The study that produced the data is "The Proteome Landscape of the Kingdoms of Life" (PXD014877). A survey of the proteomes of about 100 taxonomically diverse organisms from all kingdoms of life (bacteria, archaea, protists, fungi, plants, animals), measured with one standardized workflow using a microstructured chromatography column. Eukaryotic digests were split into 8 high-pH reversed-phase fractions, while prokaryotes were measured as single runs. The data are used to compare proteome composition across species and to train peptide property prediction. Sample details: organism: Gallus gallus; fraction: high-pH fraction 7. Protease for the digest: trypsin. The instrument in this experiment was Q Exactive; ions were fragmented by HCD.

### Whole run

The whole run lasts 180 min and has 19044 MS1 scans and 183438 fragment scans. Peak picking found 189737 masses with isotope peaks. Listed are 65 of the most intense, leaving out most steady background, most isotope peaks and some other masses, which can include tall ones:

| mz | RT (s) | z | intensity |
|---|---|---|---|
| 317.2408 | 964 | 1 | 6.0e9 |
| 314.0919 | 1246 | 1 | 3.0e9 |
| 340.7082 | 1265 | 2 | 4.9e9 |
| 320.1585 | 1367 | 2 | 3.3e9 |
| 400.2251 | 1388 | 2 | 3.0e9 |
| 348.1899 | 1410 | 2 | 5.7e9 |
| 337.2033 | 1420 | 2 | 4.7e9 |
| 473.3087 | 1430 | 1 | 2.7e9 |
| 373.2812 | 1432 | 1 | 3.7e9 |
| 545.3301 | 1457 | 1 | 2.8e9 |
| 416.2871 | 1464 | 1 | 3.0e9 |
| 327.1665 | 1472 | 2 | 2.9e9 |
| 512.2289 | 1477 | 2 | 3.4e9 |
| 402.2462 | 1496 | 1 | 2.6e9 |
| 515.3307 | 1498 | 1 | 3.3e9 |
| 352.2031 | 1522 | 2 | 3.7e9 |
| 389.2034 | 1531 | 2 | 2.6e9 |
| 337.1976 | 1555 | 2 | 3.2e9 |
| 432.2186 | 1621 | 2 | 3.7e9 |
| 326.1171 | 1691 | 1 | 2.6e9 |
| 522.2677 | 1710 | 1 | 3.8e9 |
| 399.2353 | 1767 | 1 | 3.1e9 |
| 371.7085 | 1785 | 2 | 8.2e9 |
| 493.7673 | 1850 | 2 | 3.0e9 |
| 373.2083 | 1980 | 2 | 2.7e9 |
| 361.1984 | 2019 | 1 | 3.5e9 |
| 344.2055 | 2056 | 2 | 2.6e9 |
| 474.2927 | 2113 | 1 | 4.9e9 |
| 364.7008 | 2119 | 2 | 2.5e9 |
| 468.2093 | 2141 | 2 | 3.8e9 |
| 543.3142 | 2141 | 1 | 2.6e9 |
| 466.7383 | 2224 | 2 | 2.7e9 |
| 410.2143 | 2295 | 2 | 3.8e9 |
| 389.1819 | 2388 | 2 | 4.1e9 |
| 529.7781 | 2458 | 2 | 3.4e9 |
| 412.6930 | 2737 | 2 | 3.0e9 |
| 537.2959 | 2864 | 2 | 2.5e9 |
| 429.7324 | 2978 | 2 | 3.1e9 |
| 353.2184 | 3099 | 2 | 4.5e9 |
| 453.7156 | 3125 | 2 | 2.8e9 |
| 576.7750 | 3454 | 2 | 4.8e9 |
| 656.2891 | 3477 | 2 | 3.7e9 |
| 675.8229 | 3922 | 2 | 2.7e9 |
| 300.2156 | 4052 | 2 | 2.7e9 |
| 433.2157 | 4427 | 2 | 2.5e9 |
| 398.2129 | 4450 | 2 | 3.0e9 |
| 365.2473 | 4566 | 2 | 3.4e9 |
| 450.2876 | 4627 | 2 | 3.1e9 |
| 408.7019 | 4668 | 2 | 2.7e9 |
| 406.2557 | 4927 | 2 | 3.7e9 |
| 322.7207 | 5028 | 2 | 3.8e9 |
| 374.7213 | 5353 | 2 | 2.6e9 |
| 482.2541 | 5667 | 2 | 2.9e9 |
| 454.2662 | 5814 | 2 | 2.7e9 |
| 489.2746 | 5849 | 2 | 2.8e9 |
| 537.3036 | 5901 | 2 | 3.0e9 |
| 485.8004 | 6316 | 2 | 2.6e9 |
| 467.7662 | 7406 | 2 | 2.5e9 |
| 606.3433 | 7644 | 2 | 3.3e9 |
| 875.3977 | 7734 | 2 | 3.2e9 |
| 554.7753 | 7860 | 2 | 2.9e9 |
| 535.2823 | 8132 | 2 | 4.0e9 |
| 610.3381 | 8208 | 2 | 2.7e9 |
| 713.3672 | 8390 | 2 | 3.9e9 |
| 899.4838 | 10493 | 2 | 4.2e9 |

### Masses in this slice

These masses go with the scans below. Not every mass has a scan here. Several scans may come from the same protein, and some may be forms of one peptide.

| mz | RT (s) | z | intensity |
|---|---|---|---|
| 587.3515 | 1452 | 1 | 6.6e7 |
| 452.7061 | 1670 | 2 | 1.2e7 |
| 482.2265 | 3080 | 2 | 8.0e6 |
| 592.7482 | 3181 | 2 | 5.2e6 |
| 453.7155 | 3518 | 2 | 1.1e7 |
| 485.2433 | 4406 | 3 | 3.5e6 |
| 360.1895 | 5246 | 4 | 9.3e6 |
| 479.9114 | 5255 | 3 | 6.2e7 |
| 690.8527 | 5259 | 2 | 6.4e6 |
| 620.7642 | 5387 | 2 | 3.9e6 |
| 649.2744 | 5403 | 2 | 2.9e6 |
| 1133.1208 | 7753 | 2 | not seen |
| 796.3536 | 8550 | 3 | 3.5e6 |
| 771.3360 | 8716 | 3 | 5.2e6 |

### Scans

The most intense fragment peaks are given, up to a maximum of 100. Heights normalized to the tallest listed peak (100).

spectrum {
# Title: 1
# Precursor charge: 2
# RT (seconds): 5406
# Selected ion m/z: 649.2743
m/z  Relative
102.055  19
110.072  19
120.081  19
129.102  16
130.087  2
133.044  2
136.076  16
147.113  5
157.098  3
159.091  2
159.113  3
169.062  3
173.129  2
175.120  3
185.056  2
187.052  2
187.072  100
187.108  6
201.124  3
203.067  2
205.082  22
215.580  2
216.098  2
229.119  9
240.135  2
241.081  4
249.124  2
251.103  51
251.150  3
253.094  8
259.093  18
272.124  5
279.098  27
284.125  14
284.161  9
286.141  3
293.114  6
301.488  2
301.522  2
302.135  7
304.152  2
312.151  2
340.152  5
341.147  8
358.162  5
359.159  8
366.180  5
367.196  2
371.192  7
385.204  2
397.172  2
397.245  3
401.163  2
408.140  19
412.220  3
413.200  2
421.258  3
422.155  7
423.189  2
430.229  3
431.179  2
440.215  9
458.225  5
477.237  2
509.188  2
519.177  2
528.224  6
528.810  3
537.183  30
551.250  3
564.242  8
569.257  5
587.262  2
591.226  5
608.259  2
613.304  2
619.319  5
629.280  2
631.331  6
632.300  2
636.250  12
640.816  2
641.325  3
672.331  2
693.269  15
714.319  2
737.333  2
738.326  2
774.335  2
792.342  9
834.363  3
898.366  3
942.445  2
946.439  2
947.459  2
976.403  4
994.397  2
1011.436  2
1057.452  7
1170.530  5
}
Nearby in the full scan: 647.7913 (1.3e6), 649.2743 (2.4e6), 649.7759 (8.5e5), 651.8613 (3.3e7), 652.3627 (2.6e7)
Peaks accounted for:
imm E	102.06
internal VG-28	129.10
imm Y	136.08
internal VG	157.10
internal SV-28	159.11
internal DS-18	185.06
y2-18	187.07
internal SV	187.11
internal EV-28	201.12
internal DS	203.07
y2	205.08
internal EV	229.12
internal EE-18	241.08
a2	251.10
internal EE	259.09
internal GVD	272.12
b2	279.10
internal VDS-18	284.13
y3-18	286.14
internal YE	293.11
internal VDS	302.14
y3	304.15
internal EEV-18	340.15
internal EEV	358.16
internal GVDS	359.16
internal VGVD	371.19
b3	408.14
internal YEE	422.16
internal DSVE	431.18
a4	509.19
b4-18	519.18
b4	537.18
y6-18	587.26
a5	608.26
b5	636.25
b6	693.27
b7-18	774.34
b7	792.34
b9-18	976.40
b9	994.40
Proposed peptide: DYEEVGVDSVEG
Reliability: 99%
Not ruled out: none close
Source protein: Tubulin alpha-1A chain (TUBA1A, P02552) (or a close relative)

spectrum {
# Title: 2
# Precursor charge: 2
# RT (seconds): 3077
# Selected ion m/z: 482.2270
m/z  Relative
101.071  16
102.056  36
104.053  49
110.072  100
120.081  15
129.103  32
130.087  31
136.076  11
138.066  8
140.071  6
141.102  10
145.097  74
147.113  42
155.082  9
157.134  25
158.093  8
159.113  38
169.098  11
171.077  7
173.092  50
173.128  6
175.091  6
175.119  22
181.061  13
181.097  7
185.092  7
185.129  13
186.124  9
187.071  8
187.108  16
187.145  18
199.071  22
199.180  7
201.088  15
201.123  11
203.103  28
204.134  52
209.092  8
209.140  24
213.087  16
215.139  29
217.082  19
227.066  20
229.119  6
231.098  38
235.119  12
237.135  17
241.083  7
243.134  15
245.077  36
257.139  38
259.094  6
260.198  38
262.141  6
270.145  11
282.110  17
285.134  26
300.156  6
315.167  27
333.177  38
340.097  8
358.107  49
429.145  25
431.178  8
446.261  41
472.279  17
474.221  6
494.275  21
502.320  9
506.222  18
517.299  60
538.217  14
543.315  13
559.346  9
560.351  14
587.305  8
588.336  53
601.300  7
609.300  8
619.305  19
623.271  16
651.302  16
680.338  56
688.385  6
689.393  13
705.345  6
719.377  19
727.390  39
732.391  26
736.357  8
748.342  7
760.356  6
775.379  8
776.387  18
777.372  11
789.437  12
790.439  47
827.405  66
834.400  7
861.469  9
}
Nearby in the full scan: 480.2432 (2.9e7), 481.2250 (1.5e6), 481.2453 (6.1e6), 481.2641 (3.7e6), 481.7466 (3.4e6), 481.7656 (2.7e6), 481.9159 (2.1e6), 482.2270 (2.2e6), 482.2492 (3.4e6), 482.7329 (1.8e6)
Peaks accounted for:
a1	102.06
imm M	104.05
y1-18	186.12
y1-17	187.11
y1	204.13
a2	217.08
b2-18	227.07
b2	245.08
y2-18	315.17
y2	333.18
b3-18	358.11
b4-18	429.15
y3	446.26
y4	517.30
y5	588.34
y6	719.38
y7	834.40
Proposed peptide: EDMAALEK[+57.0215]
Reliability: 45%
Not ruled out: EDMAALE[+57.0215]K, probability 30%
Positional isomers that this scan does not fully resolve.
Source protein: Tubulin alpha-1A chain (TUBA1A, P02552) (or a close relative), if the peptide is right

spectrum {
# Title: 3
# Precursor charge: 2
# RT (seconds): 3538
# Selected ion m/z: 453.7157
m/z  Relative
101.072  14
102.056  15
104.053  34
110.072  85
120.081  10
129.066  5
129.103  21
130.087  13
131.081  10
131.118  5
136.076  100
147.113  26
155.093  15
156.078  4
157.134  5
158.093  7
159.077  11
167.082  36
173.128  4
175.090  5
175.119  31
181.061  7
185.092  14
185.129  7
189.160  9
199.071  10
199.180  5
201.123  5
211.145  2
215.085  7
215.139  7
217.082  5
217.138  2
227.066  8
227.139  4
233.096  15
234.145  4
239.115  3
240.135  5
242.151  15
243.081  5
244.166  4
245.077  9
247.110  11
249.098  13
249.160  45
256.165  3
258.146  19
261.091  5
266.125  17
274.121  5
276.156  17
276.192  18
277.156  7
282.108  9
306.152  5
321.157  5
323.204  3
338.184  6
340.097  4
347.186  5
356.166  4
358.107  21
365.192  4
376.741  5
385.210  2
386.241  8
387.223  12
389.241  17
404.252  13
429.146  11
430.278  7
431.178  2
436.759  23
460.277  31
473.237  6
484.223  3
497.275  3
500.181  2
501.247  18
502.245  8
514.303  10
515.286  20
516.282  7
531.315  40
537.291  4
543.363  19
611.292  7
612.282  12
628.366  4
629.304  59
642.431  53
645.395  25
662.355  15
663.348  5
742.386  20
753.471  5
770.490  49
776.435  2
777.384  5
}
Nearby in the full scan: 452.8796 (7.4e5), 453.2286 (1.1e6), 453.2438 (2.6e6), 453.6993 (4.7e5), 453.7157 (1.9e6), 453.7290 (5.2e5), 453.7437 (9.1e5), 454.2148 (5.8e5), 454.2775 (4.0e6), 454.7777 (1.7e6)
Peaks accounted for:
a1	102.06
imm M	104.05
y1-18	129.10
y1-17	130.09
y1	147.11
a2	217.08
b2-18	227.07
b2	245.08
internal AAL	256.17
y2-18	258.15
internal MAA	274.12
y2	276.16
b3-18	358.11
internal AALE	385.21
y3	389.24
b4-18	429.15
y4	460.28
b5-18	500.18
y5	531.32
y6	662.36
y7	777.38
Proposed peptide: EDMAALEK
Reliability: 99%
Not ruled out: none close
Source protein: Tubulin alpha-1A chain (TUBA1A, P02552) (or a close relative)

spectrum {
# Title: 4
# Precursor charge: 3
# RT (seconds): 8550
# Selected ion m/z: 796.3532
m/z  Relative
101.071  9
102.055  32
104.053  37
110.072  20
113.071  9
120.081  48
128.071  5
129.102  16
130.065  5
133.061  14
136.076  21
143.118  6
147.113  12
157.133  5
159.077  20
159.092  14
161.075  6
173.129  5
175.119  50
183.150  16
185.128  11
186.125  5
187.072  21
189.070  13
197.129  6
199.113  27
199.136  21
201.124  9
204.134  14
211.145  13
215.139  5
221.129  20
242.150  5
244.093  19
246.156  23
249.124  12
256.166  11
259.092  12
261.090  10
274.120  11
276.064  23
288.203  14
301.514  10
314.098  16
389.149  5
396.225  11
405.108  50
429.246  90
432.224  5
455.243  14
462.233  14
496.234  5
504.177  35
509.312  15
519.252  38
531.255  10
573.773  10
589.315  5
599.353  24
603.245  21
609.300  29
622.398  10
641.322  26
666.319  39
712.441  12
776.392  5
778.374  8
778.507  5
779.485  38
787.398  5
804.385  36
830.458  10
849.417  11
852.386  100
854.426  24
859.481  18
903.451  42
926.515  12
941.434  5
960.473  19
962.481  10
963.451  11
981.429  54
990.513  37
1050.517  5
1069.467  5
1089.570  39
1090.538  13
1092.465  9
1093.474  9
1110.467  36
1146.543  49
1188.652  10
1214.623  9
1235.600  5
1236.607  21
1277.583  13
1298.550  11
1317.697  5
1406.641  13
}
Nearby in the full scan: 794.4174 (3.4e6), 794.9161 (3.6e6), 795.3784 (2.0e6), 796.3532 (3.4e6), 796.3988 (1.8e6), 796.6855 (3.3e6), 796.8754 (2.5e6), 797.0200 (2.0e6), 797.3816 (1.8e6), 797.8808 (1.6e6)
Peaks accounted for:
imm E	102.06
imm M	104.05
imm H	110.07
imm F	120.08
imm Y	136.08
imm W	159.09
y1	175.12
internal GEG	244.09
y2	246.16
y3	432.22
b4	455.24
y4	519.25
b10^2	573.77
b5	641.32
y5	666.32
a6	776.39
b6	804.39
y7	852.39
b7	903.45
b8	960.47
y8	981.43
y9-18	1092.47
y9-18 isotope	1093.47
y9	1110.47
b10	1146.54
b11	1277.58
y11	1298.55
b12	1406.64
Proposed peptide: AFVHWYVGEGMEEGEFSE[+57.0215]AR
Reliability: 70%
Not ruled out: none close
Source protein: Tubulin alpha-1A chain (TUBA1A, P02552) (or a close relative), if the peptide is right

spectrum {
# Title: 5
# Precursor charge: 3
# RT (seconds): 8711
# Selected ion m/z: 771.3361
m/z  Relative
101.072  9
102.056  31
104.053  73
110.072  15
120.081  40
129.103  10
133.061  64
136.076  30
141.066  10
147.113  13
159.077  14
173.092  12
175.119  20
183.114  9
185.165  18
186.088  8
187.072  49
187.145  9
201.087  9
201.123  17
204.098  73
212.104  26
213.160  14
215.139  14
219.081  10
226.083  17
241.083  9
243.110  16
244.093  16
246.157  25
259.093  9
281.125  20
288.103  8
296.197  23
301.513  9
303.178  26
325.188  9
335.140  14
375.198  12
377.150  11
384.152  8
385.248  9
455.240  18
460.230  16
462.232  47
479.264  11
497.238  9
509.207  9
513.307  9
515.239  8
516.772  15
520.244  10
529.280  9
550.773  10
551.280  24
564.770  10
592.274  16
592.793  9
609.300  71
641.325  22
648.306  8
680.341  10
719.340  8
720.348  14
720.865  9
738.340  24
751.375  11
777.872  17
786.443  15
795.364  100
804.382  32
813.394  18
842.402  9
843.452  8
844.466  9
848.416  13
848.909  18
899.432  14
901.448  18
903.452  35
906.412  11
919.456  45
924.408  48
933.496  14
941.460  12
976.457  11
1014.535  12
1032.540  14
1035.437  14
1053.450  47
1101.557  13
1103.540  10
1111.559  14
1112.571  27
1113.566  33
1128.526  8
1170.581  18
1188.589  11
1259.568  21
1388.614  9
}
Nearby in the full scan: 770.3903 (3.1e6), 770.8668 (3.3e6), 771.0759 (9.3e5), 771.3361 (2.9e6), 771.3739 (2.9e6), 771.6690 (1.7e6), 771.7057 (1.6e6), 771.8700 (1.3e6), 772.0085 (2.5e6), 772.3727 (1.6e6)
Peaks accounted for:
imm E	102.06
imm M	104.05
imm H	110.07
imm F	120.08
imm Y	136.08
y1	175.12
internal GE[-18.0106]G	226.08
y2	246.16
y3	375.20
b4	455.24
y4	462.23
b10^2	564.77
y5-17	592.27
y5	609.30
b5	641.33
y6	738.34
y7	795.36
b6	804.38
b7	903.45
y8	924.41
y9-18	1035.44
y9	1053.45
b10	1128.53
b11	1259.57
b12	1388.61
Proposed peptide: AFVHWYVGE[-18.0106]GMEEGEFSEAR
Reliability: 85%
Not ruled out: none close
Source protein: Tubulin alpha-1A chain (TUBA1A, P02552) (or a close relative)

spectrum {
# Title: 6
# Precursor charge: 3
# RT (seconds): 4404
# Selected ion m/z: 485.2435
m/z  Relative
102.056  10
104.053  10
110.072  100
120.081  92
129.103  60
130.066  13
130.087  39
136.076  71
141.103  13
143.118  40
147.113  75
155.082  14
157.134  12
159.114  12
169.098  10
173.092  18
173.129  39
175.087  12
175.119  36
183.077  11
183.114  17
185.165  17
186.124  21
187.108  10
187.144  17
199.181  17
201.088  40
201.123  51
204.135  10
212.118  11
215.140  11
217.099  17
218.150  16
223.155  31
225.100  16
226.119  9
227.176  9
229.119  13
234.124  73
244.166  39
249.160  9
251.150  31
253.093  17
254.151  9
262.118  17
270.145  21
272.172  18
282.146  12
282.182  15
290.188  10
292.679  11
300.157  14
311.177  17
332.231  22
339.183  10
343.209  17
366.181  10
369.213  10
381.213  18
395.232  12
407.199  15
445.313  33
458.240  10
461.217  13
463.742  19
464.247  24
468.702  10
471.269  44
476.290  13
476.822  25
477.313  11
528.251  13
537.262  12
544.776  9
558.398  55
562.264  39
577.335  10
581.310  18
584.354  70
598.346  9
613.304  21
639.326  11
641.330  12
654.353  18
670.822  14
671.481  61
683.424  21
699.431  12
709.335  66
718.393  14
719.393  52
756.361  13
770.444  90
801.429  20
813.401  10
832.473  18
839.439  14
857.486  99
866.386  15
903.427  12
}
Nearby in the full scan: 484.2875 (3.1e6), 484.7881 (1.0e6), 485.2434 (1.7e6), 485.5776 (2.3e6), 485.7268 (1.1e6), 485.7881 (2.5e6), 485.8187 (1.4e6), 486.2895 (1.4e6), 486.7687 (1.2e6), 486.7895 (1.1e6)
Peaks accounted for:
imm M	104.05
imm H	110.07
imm F	120.08
y1-18	129.10
y1-17	130.09
imm Y	136.08
y1	147.11
a2	201.12
y2	218.15
b2	229.12
b3	366.18
y3	381.21
b6^2	407.20
b7^2	463.74
y4	528.25
b8^2	537.26
y8^2	544.78
y5-64	577.34
y9-64^2	581.31
y9^2	613.30
y5	641.33
y10^2	670.82
y6	756.36
b6	813.40
y7	903.43
Proposed peptide: IDHK[+57.0215]FDLM[+15.9949]YAK
Reliability: 35%
Not ruled out: LDHK[+57.0215]FDLM[+15.9949]YAK, probability 35%
The sequence fits with Ile and with Leu.
Source protein: Tubulin alpha-1A chain (TUBA1A, P02552) (or a close relative), if the peptide is right

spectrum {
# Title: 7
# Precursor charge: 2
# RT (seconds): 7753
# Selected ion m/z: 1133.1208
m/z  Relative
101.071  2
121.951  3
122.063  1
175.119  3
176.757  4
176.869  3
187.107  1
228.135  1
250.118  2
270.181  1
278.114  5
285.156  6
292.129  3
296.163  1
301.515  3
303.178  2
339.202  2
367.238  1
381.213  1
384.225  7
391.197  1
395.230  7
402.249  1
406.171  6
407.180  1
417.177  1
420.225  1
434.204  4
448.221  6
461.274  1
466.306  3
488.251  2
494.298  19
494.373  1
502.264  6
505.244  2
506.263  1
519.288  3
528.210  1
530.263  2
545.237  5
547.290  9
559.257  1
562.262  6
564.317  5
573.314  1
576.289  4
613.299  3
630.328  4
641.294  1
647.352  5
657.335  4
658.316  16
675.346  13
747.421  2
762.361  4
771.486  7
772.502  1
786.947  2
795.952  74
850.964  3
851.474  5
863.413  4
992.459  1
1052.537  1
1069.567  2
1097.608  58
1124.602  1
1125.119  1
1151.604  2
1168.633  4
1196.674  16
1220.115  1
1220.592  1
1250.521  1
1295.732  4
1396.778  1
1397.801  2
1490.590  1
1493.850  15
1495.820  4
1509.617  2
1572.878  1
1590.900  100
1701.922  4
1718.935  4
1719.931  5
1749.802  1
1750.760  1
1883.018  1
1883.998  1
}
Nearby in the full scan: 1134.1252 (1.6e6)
Peaks accounted for:
imm Q	101.07
y1	175.12
internal IN	228.14
internal NY-28	250.12
b3	270.18
internal NY	278.11
internal GIN	285.16
internal YQ	292.13
internal PPT	296.16
y2	303.18
b4	384.23
internal INY	391.20
internal PPTV	395.23
y3	402.25
internal NYQ	406.17
internal GINY	448.22
internal PPTVV	494.30
b5-17	530.26
b5	547.29
a6	647.35
b6-18	657.34
b6-17	658.32
b6	675.35
y14^2	747.42
y6	771.49
y15-18^2	786.95
y15^2	795.95
y16-17^2	851.47
b10-17	1052.54
b10	1069.57
y10	1097.61
precursor-17^2	1124.60
b11-17	1151.60
b11	1168.63
y11	1196.67
y12	1295.73
y13	1396.78
y14	1493.85
y15-18	1572.88
y15	1590.90
y16-17	1701.92
y16	1718.94
y16 isotope	1719.93
Proposed peptide: VGINYQPPTVVPGGDLAK[+57.0215]VQR
Reliability: 70%
Not ruled out: none close
Source protein: Tubulin alpha-1A chain (TUBA1A, P02552) (or a close relative), if the peptide is right

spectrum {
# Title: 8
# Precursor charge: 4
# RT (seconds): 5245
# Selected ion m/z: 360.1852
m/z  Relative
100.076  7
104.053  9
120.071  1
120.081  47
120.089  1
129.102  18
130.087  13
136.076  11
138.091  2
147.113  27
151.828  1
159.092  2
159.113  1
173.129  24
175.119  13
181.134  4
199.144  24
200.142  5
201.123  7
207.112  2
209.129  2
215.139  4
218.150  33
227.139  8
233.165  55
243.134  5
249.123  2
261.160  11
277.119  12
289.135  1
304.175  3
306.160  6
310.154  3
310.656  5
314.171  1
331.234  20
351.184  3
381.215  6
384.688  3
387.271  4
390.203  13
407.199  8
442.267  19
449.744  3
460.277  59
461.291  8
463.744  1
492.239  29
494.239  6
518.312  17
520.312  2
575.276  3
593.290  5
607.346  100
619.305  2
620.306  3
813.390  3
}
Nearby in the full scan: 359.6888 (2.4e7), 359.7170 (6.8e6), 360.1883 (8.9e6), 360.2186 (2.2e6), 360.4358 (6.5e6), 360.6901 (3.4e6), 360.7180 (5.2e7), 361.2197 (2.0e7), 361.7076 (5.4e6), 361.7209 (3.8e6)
Peaks accounted for:
imm M	104.05
imm F	120.08
y1-18	129.10
y1-17	130.09
imm Y	136.08
y1	147.11
a2	201.12
y2	218.15
y3	381.22
b6^2	407.20
b7^2	463.74
b6	813.39
Proposed peptide: IDHK[+57.0215]FDLMYAK
Reliability: 30%
Not ruled out: IDH[+57.0215]KFDLMYAK, probability 15%; LDH[+57.0215]KFDLMYAK, probability 15%; [+57.0215]-IDHKFDLMYAK, probability 10%
Source protein: Tubulin alpha-1A chain (TUBA1A, P02552) (or a close relative), if the peptide is right

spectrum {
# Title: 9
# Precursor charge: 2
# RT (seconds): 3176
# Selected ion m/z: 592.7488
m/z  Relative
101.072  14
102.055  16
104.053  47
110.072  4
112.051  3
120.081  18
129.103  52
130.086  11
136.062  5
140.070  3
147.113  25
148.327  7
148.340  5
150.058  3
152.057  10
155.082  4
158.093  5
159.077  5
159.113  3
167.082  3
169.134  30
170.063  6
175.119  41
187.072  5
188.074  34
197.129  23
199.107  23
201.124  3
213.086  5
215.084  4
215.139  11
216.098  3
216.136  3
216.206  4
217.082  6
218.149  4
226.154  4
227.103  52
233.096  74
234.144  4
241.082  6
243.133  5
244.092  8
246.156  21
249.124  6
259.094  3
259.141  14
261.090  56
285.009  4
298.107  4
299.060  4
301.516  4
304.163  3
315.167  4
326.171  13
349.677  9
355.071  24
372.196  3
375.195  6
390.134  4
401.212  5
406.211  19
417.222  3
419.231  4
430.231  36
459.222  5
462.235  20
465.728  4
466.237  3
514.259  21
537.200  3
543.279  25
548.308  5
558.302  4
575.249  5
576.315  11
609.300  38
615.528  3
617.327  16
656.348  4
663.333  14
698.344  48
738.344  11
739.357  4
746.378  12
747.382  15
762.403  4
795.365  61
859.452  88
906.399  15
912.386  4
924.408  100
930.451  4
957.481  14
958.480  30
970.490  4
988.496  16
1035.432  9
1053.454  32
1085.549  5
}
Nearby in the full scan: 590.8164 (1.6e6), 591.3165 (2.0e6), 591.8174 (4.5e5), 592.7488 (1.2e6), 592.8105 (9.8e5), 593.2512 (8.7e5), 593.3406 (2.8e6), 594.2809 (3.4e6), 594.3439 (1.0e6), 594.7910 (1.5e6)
Relative to scan 5, this peptide measures about 1127.50 Da lighter. Recurring here: scan 5's y2, y3, y4, y5, y6, y7, y8 and y9.
Peaks accounted for:
imm E	102.06
imm M	104.05
imm F	120.08
y1-17	158.09
y1	175.12
a2	233.10
y2	246.16
b2	261.09
y3	375.20
b3	390.13
y4	462.24
y5	609.30
y6	738.34
y7	795.37
y8-18	906.40
y8	924.41
y9-18	1035.43
y9	1053.45
Proposed peptide: MEEGEFSEAR
Reliability: 99%
Not ruled out: none close
Source protein: Tubulin alpha-1A chain (TUBA1A, P02552) (or a close relative)

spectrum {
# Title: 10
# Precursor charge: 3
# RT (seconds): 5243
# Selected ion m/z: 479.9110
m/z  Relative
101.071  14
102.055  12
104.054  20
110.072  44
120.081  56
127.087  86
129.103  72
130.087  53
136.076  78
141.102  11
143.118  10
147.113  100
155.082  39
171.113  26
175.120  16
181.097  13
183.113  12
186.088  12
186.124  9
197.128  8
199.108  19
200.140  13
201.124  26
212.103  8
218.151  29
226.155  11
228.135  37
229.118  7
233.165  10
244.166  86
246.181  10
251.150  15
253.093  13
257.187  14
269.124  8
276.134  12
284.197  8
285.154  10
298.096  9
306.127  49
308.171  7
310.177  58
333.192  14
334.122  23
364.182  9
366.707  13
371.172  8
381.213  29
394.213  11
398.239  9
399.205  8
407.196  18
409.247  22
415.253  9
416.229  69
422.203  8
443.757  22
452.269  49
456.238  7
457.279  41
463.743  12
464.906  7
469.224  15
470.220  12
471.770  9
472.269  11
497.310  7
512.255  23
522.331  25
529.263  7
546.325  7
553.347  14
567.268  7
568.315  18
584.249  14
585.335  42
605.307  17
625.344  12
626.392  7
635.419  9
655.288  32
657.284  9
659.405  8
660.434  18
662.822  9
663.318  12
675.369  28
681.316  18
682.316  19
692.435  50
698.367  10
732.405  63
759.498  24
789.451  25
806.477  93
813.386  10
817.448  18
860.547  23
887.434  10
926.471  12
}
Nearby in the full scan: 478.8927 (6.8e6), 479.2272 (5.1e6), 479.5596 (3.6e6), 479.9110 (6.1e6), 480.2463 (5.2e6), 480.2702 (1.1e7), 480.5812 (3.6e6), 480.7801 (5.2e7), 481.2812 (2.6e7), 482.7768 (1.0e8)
Peaks accounted for:
imm M	104.05
imm H	110.07
imm F	120.08
y1-18	129.10
y1-17	130.09
imm Y	136.08
y1	147.11
y2-18	200.14
a2	201.12
y2	218.15
b2	229.12
y3-17	364.18
y3	381.21
b6^2	407.20
b7^2	463.74
y4	512.26
b8^2	529.26
y9^2	605.31
y5	625.34
y10^2	662.82
y10^2 isotope	663.32
b5	698.37
b6	813.39
y7	887.43
b7	926.47
Proposed peptide: IDHK[+57.0215]FDLMYAK
Reliability: 30%
Not ruled out: LDHK[+57.0215]FDLMYAK, probability 30%; IDH[+57.0215]KFDLMYAK, probability 15%
Source protein: Tubulin alpha-1A chain (TUBA1A, P02552) (or a close relative), if the peptide is right

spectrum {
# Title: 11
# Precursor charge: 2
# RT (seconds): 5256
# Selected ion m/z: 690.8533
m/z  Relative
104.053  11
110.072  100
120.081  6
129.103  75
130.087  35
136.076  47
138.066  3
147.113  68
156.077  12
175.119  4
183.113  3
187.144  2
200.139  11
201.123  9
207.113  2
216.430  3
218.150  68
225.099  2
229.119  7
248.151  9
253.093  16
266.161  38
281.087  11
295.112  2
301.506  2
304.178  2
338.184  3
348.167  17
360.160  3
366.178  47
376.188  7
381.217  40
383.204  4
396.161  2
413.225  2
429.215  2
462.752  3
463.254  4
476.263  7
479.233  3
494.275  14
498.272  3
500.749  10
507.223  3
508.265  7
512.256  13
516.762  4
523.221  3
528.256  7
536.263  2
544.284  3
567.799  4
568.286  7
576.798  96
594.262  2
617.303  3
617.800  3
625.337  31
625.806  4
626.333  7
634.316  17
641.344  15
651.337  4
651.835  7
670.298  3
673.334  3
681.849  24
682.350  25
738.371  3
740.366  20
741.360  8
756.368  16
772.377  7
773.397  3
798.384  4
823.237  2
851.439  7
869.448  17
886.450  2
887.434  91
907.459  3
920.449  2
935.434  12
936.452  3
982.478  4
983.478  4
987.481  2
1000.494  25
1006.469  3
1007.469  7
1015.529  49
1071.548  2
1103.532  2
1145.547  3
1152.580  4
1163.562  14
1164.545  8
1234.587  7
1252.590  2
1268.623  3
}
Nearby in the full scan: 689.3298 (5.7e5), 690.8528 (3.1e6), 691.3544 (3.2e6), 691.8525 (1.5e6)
Peaks accounted for:
imm M	104.05
imm H	110.07
imm F	120.08
y1-18	129.10
y1-17	130.09
imm Y	136.08
y1	147.11
y2-18	200.14
a2	201.12
y2	218.15
internal DH-28	225.10
b2	229.12
internal DH	253.09
internal HK	266.16
internal MY	295.11
a3	338.18
b3-18	348.17
internal DLM	360.16
b3	366.18
internal FDL	376.19
y3	381.22
b4-18	476.26
internal LMYA	479.23
b4	494.28
b8^2	500.75
y8^2	508.27
y4	512.26
internal DLMY	523.22
internal DHKF	528.26
y9-18^2	567.80
y9-17^2	568.29
y9^2	576.80
b10^2	617.80
y5	625.34
y10-17^2	625.81
y10^2	634.32
b5	641.34
precursor-18^2	681.85
precursor-17^2	682.35
y6	740.37
b6	756.37
b7-18	851.44
b7	869.45
y7	887.43
b8-18	982.48
b8-17	983.48
b8	1000.49
y8	1015.53
b9-18	1145.55
y9	1152.58
b9	1163.56
b10	1234.59
Proposed peptide: LDHKFDLMYAK
Reliability: 55%
Not ruled out: IDHKFDLMYAK, probability 40%
The sequence fits with Ile and with Leu.
Source protein: Tubulin alpha-1A chain (TUBA1A, P02552) (or a close relative)

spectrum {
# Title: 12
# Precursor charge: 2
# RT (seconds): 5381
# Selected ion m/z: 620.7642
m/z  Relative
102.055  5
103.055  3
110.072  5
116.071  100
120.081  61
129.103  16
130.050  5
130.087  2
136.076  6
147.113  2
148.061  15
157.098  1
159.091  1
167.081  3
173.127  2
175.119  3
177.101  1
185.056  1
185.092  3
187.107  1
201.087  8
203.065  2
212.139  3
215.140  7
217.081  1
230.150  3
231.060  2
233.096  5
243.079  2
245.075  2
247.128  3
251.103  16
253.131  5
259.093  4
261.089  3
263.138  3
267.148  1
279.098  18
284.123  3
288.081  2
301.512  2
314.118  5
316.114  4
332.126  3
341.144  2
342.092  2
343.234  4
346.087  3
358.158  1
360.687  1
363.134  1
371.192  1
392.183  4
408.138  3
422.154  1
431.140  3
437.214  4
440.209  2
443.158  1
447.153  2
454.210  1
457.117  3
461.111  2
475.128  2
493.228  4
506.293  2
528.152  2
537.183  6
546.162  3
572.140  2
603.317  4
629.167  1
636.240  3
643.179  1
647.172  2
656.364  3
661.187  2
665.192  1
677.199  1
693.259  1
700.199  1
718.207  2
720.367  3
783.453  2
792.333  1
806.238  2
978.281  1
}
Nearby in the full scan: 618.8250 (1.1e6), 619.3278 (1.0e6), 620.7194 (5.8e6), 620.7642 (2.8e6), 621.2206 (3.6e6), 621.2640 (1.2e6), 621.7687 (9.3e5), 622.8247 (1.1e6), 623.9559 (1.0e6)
Relative to scan 1, this peptide measures about 57.02 Da lighter. Recurring here: scan 1's b2, b3, b4, b5, b6 and b7. Moved by the same mass: scan 1's y2 to 148.06 (y1 here), y3 to 247.13 (y2 here).
Peaks accounted for:
imm E	102.06
y1-18	130.05
imm Y	136.08
y1	148.06
y2	247.13
a2	251.10
b2-18	261.09
b2	279.10
b3	408.14
b4	537.18
b5	636.24
b6	693.26
b7	792.33
Proposed peptide: DYEEVGVDSVE
Reliability: 99%
Not ruled out: none close
Source protein: Tubulin alpha-1A chain (TUBA1A, P02552) (or a close relative)

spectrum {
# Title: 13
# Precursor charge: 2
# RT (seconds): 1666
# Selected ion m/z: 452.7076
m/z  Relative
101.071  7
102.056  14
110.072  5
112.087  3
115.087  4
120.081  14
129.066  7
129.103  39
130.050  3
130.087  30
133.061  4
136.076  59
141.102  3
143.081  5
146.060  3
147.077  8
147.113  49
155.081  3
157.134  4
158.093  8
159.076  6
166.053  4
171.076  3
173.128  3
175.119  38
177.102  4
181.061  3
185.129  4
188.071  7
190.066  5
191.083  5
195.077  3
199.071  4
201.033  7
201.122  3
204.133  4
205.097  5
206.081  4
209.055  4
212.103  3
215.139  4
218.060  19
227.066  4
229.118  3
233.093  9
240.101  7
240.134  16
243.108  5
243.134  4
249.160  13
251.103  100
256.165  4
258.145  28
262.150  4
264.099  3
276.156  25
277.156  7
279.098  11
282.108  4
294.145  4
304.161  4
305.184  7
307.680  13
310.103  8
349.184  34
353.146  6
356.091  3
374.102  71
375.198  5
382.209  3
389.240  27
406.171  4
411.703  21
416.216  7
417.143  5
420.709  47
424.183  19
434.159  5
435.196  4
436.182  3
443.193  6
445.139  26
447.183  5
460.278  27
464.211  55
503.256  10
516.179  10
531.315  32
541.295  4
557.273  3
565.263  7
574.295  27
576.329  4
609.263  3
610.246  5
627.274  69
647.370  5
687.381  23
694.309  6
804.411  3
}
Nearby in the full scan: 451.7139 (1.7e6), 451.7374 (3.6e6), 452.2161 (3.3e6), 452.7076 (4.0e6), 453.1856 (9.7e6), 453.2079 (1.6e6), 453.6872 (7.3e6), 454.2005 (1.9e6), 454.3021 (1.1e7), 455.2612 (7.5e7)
Relative to scan 3, the neutral mass is about 2.02 Da lighter. Shared peaks include scan 3's y1, y2, y3, y4 and y5.
Peaks accounted for:
a1	102.06
y1-18	129.10
y1-17	130.09
y1	147.11
a2	199.07
b2-18	209.06
b2	227.07
internal AAL	256.17
y2-18	258.15
y2	276.16
b3-64	310.10
b3-18	356.09
b3	374.10
y3	389.24
a4	417.14
precursor-64^2	420.71
b4	445.14
y4	460.28
b5	516.18
y5	531.32
b6-64	565.26
b7-64	694.31
Proposed peptide: ED[-18.0106]M[+15.9949]AALEK
Reliability: 70%
Not ruled out: E[-18.0106]DM[+15.9949]AALEK, probability 15%
Positional isomers that this scan does not fully resolve.
Source protein: Tubulin alpha-1A chain (TUBA1A, P02552) (or a close relative)

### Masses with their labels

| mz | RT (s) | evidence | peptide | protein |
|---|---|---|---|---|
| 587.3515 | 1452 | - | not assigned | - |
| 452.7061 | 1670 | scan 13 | ED[-18.0106]M[+15.9949]AALEK (site uncertain) | TUBA1A (or a close relative) |
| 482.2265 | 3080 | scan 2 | EDMAALEK[+57.0215] (only a guess) | TUBA1A (or a close relative), if the peptide is right |
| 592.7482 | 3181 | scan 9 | MEEGEFSEAR | TUBA1A (or a close relative) |
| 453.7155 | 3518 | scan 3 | EDMAALEK | TUBA1A (or a close relative) |
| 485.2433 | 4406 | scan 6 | IDHK[+57.0215]FDLM[+15.9949]YAK (only a guess) | TUBA1A (or a close relative), if the peptide is right |
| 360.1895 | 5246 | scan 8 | IDHK[+57.0215]FDLMYAK (only a guess) | TUBA1A (or a close relative), if the peptide is right |
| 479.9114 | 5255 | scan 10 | IDHK[+57.0215]FDLMYAK (only a guess) | TUBA1A (or a close relative), if the peptide is right |
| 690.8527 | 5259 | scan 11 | LDHKFDLMYAK (I or L uncertain) | TUBA1A (or a close relative) |
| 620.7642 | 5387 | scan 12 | DYEEVGVDSVE | TUBA1A (or a close relative) |
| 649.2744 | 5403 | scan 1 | DYEEVGVDSVEG | TUBA1A (or a close relative) |
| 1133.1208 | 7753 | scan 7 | VGINYQPPTVVPGGDLAK[+57.0215]VQR (uncertain) | TUBA1A (or a close relative), if the peptide is right |
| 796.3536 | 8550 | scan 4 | AFVHWYVGEGMEEGEFSE[+57.0215]AR (uncertain) | TUBA1A (or a close relative), if the peptide is right |
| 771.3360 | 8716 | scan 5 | AFVHWYVGE[-18.0106]GMEEGEFSEAR | TUBA1A (or a close relative) |

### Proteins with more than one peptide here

- Scans 1, 3, 5, 9, 11, 12 and 13: 6 peptides of Tubulin alpha-1A chain (TUBA1A, P02552). These scans cover residues 391-401 and 403-442 of its 451 residues. Each could also come from a close relative. Scans 2, 4, 6, 7, 8 and 10 may belong here too.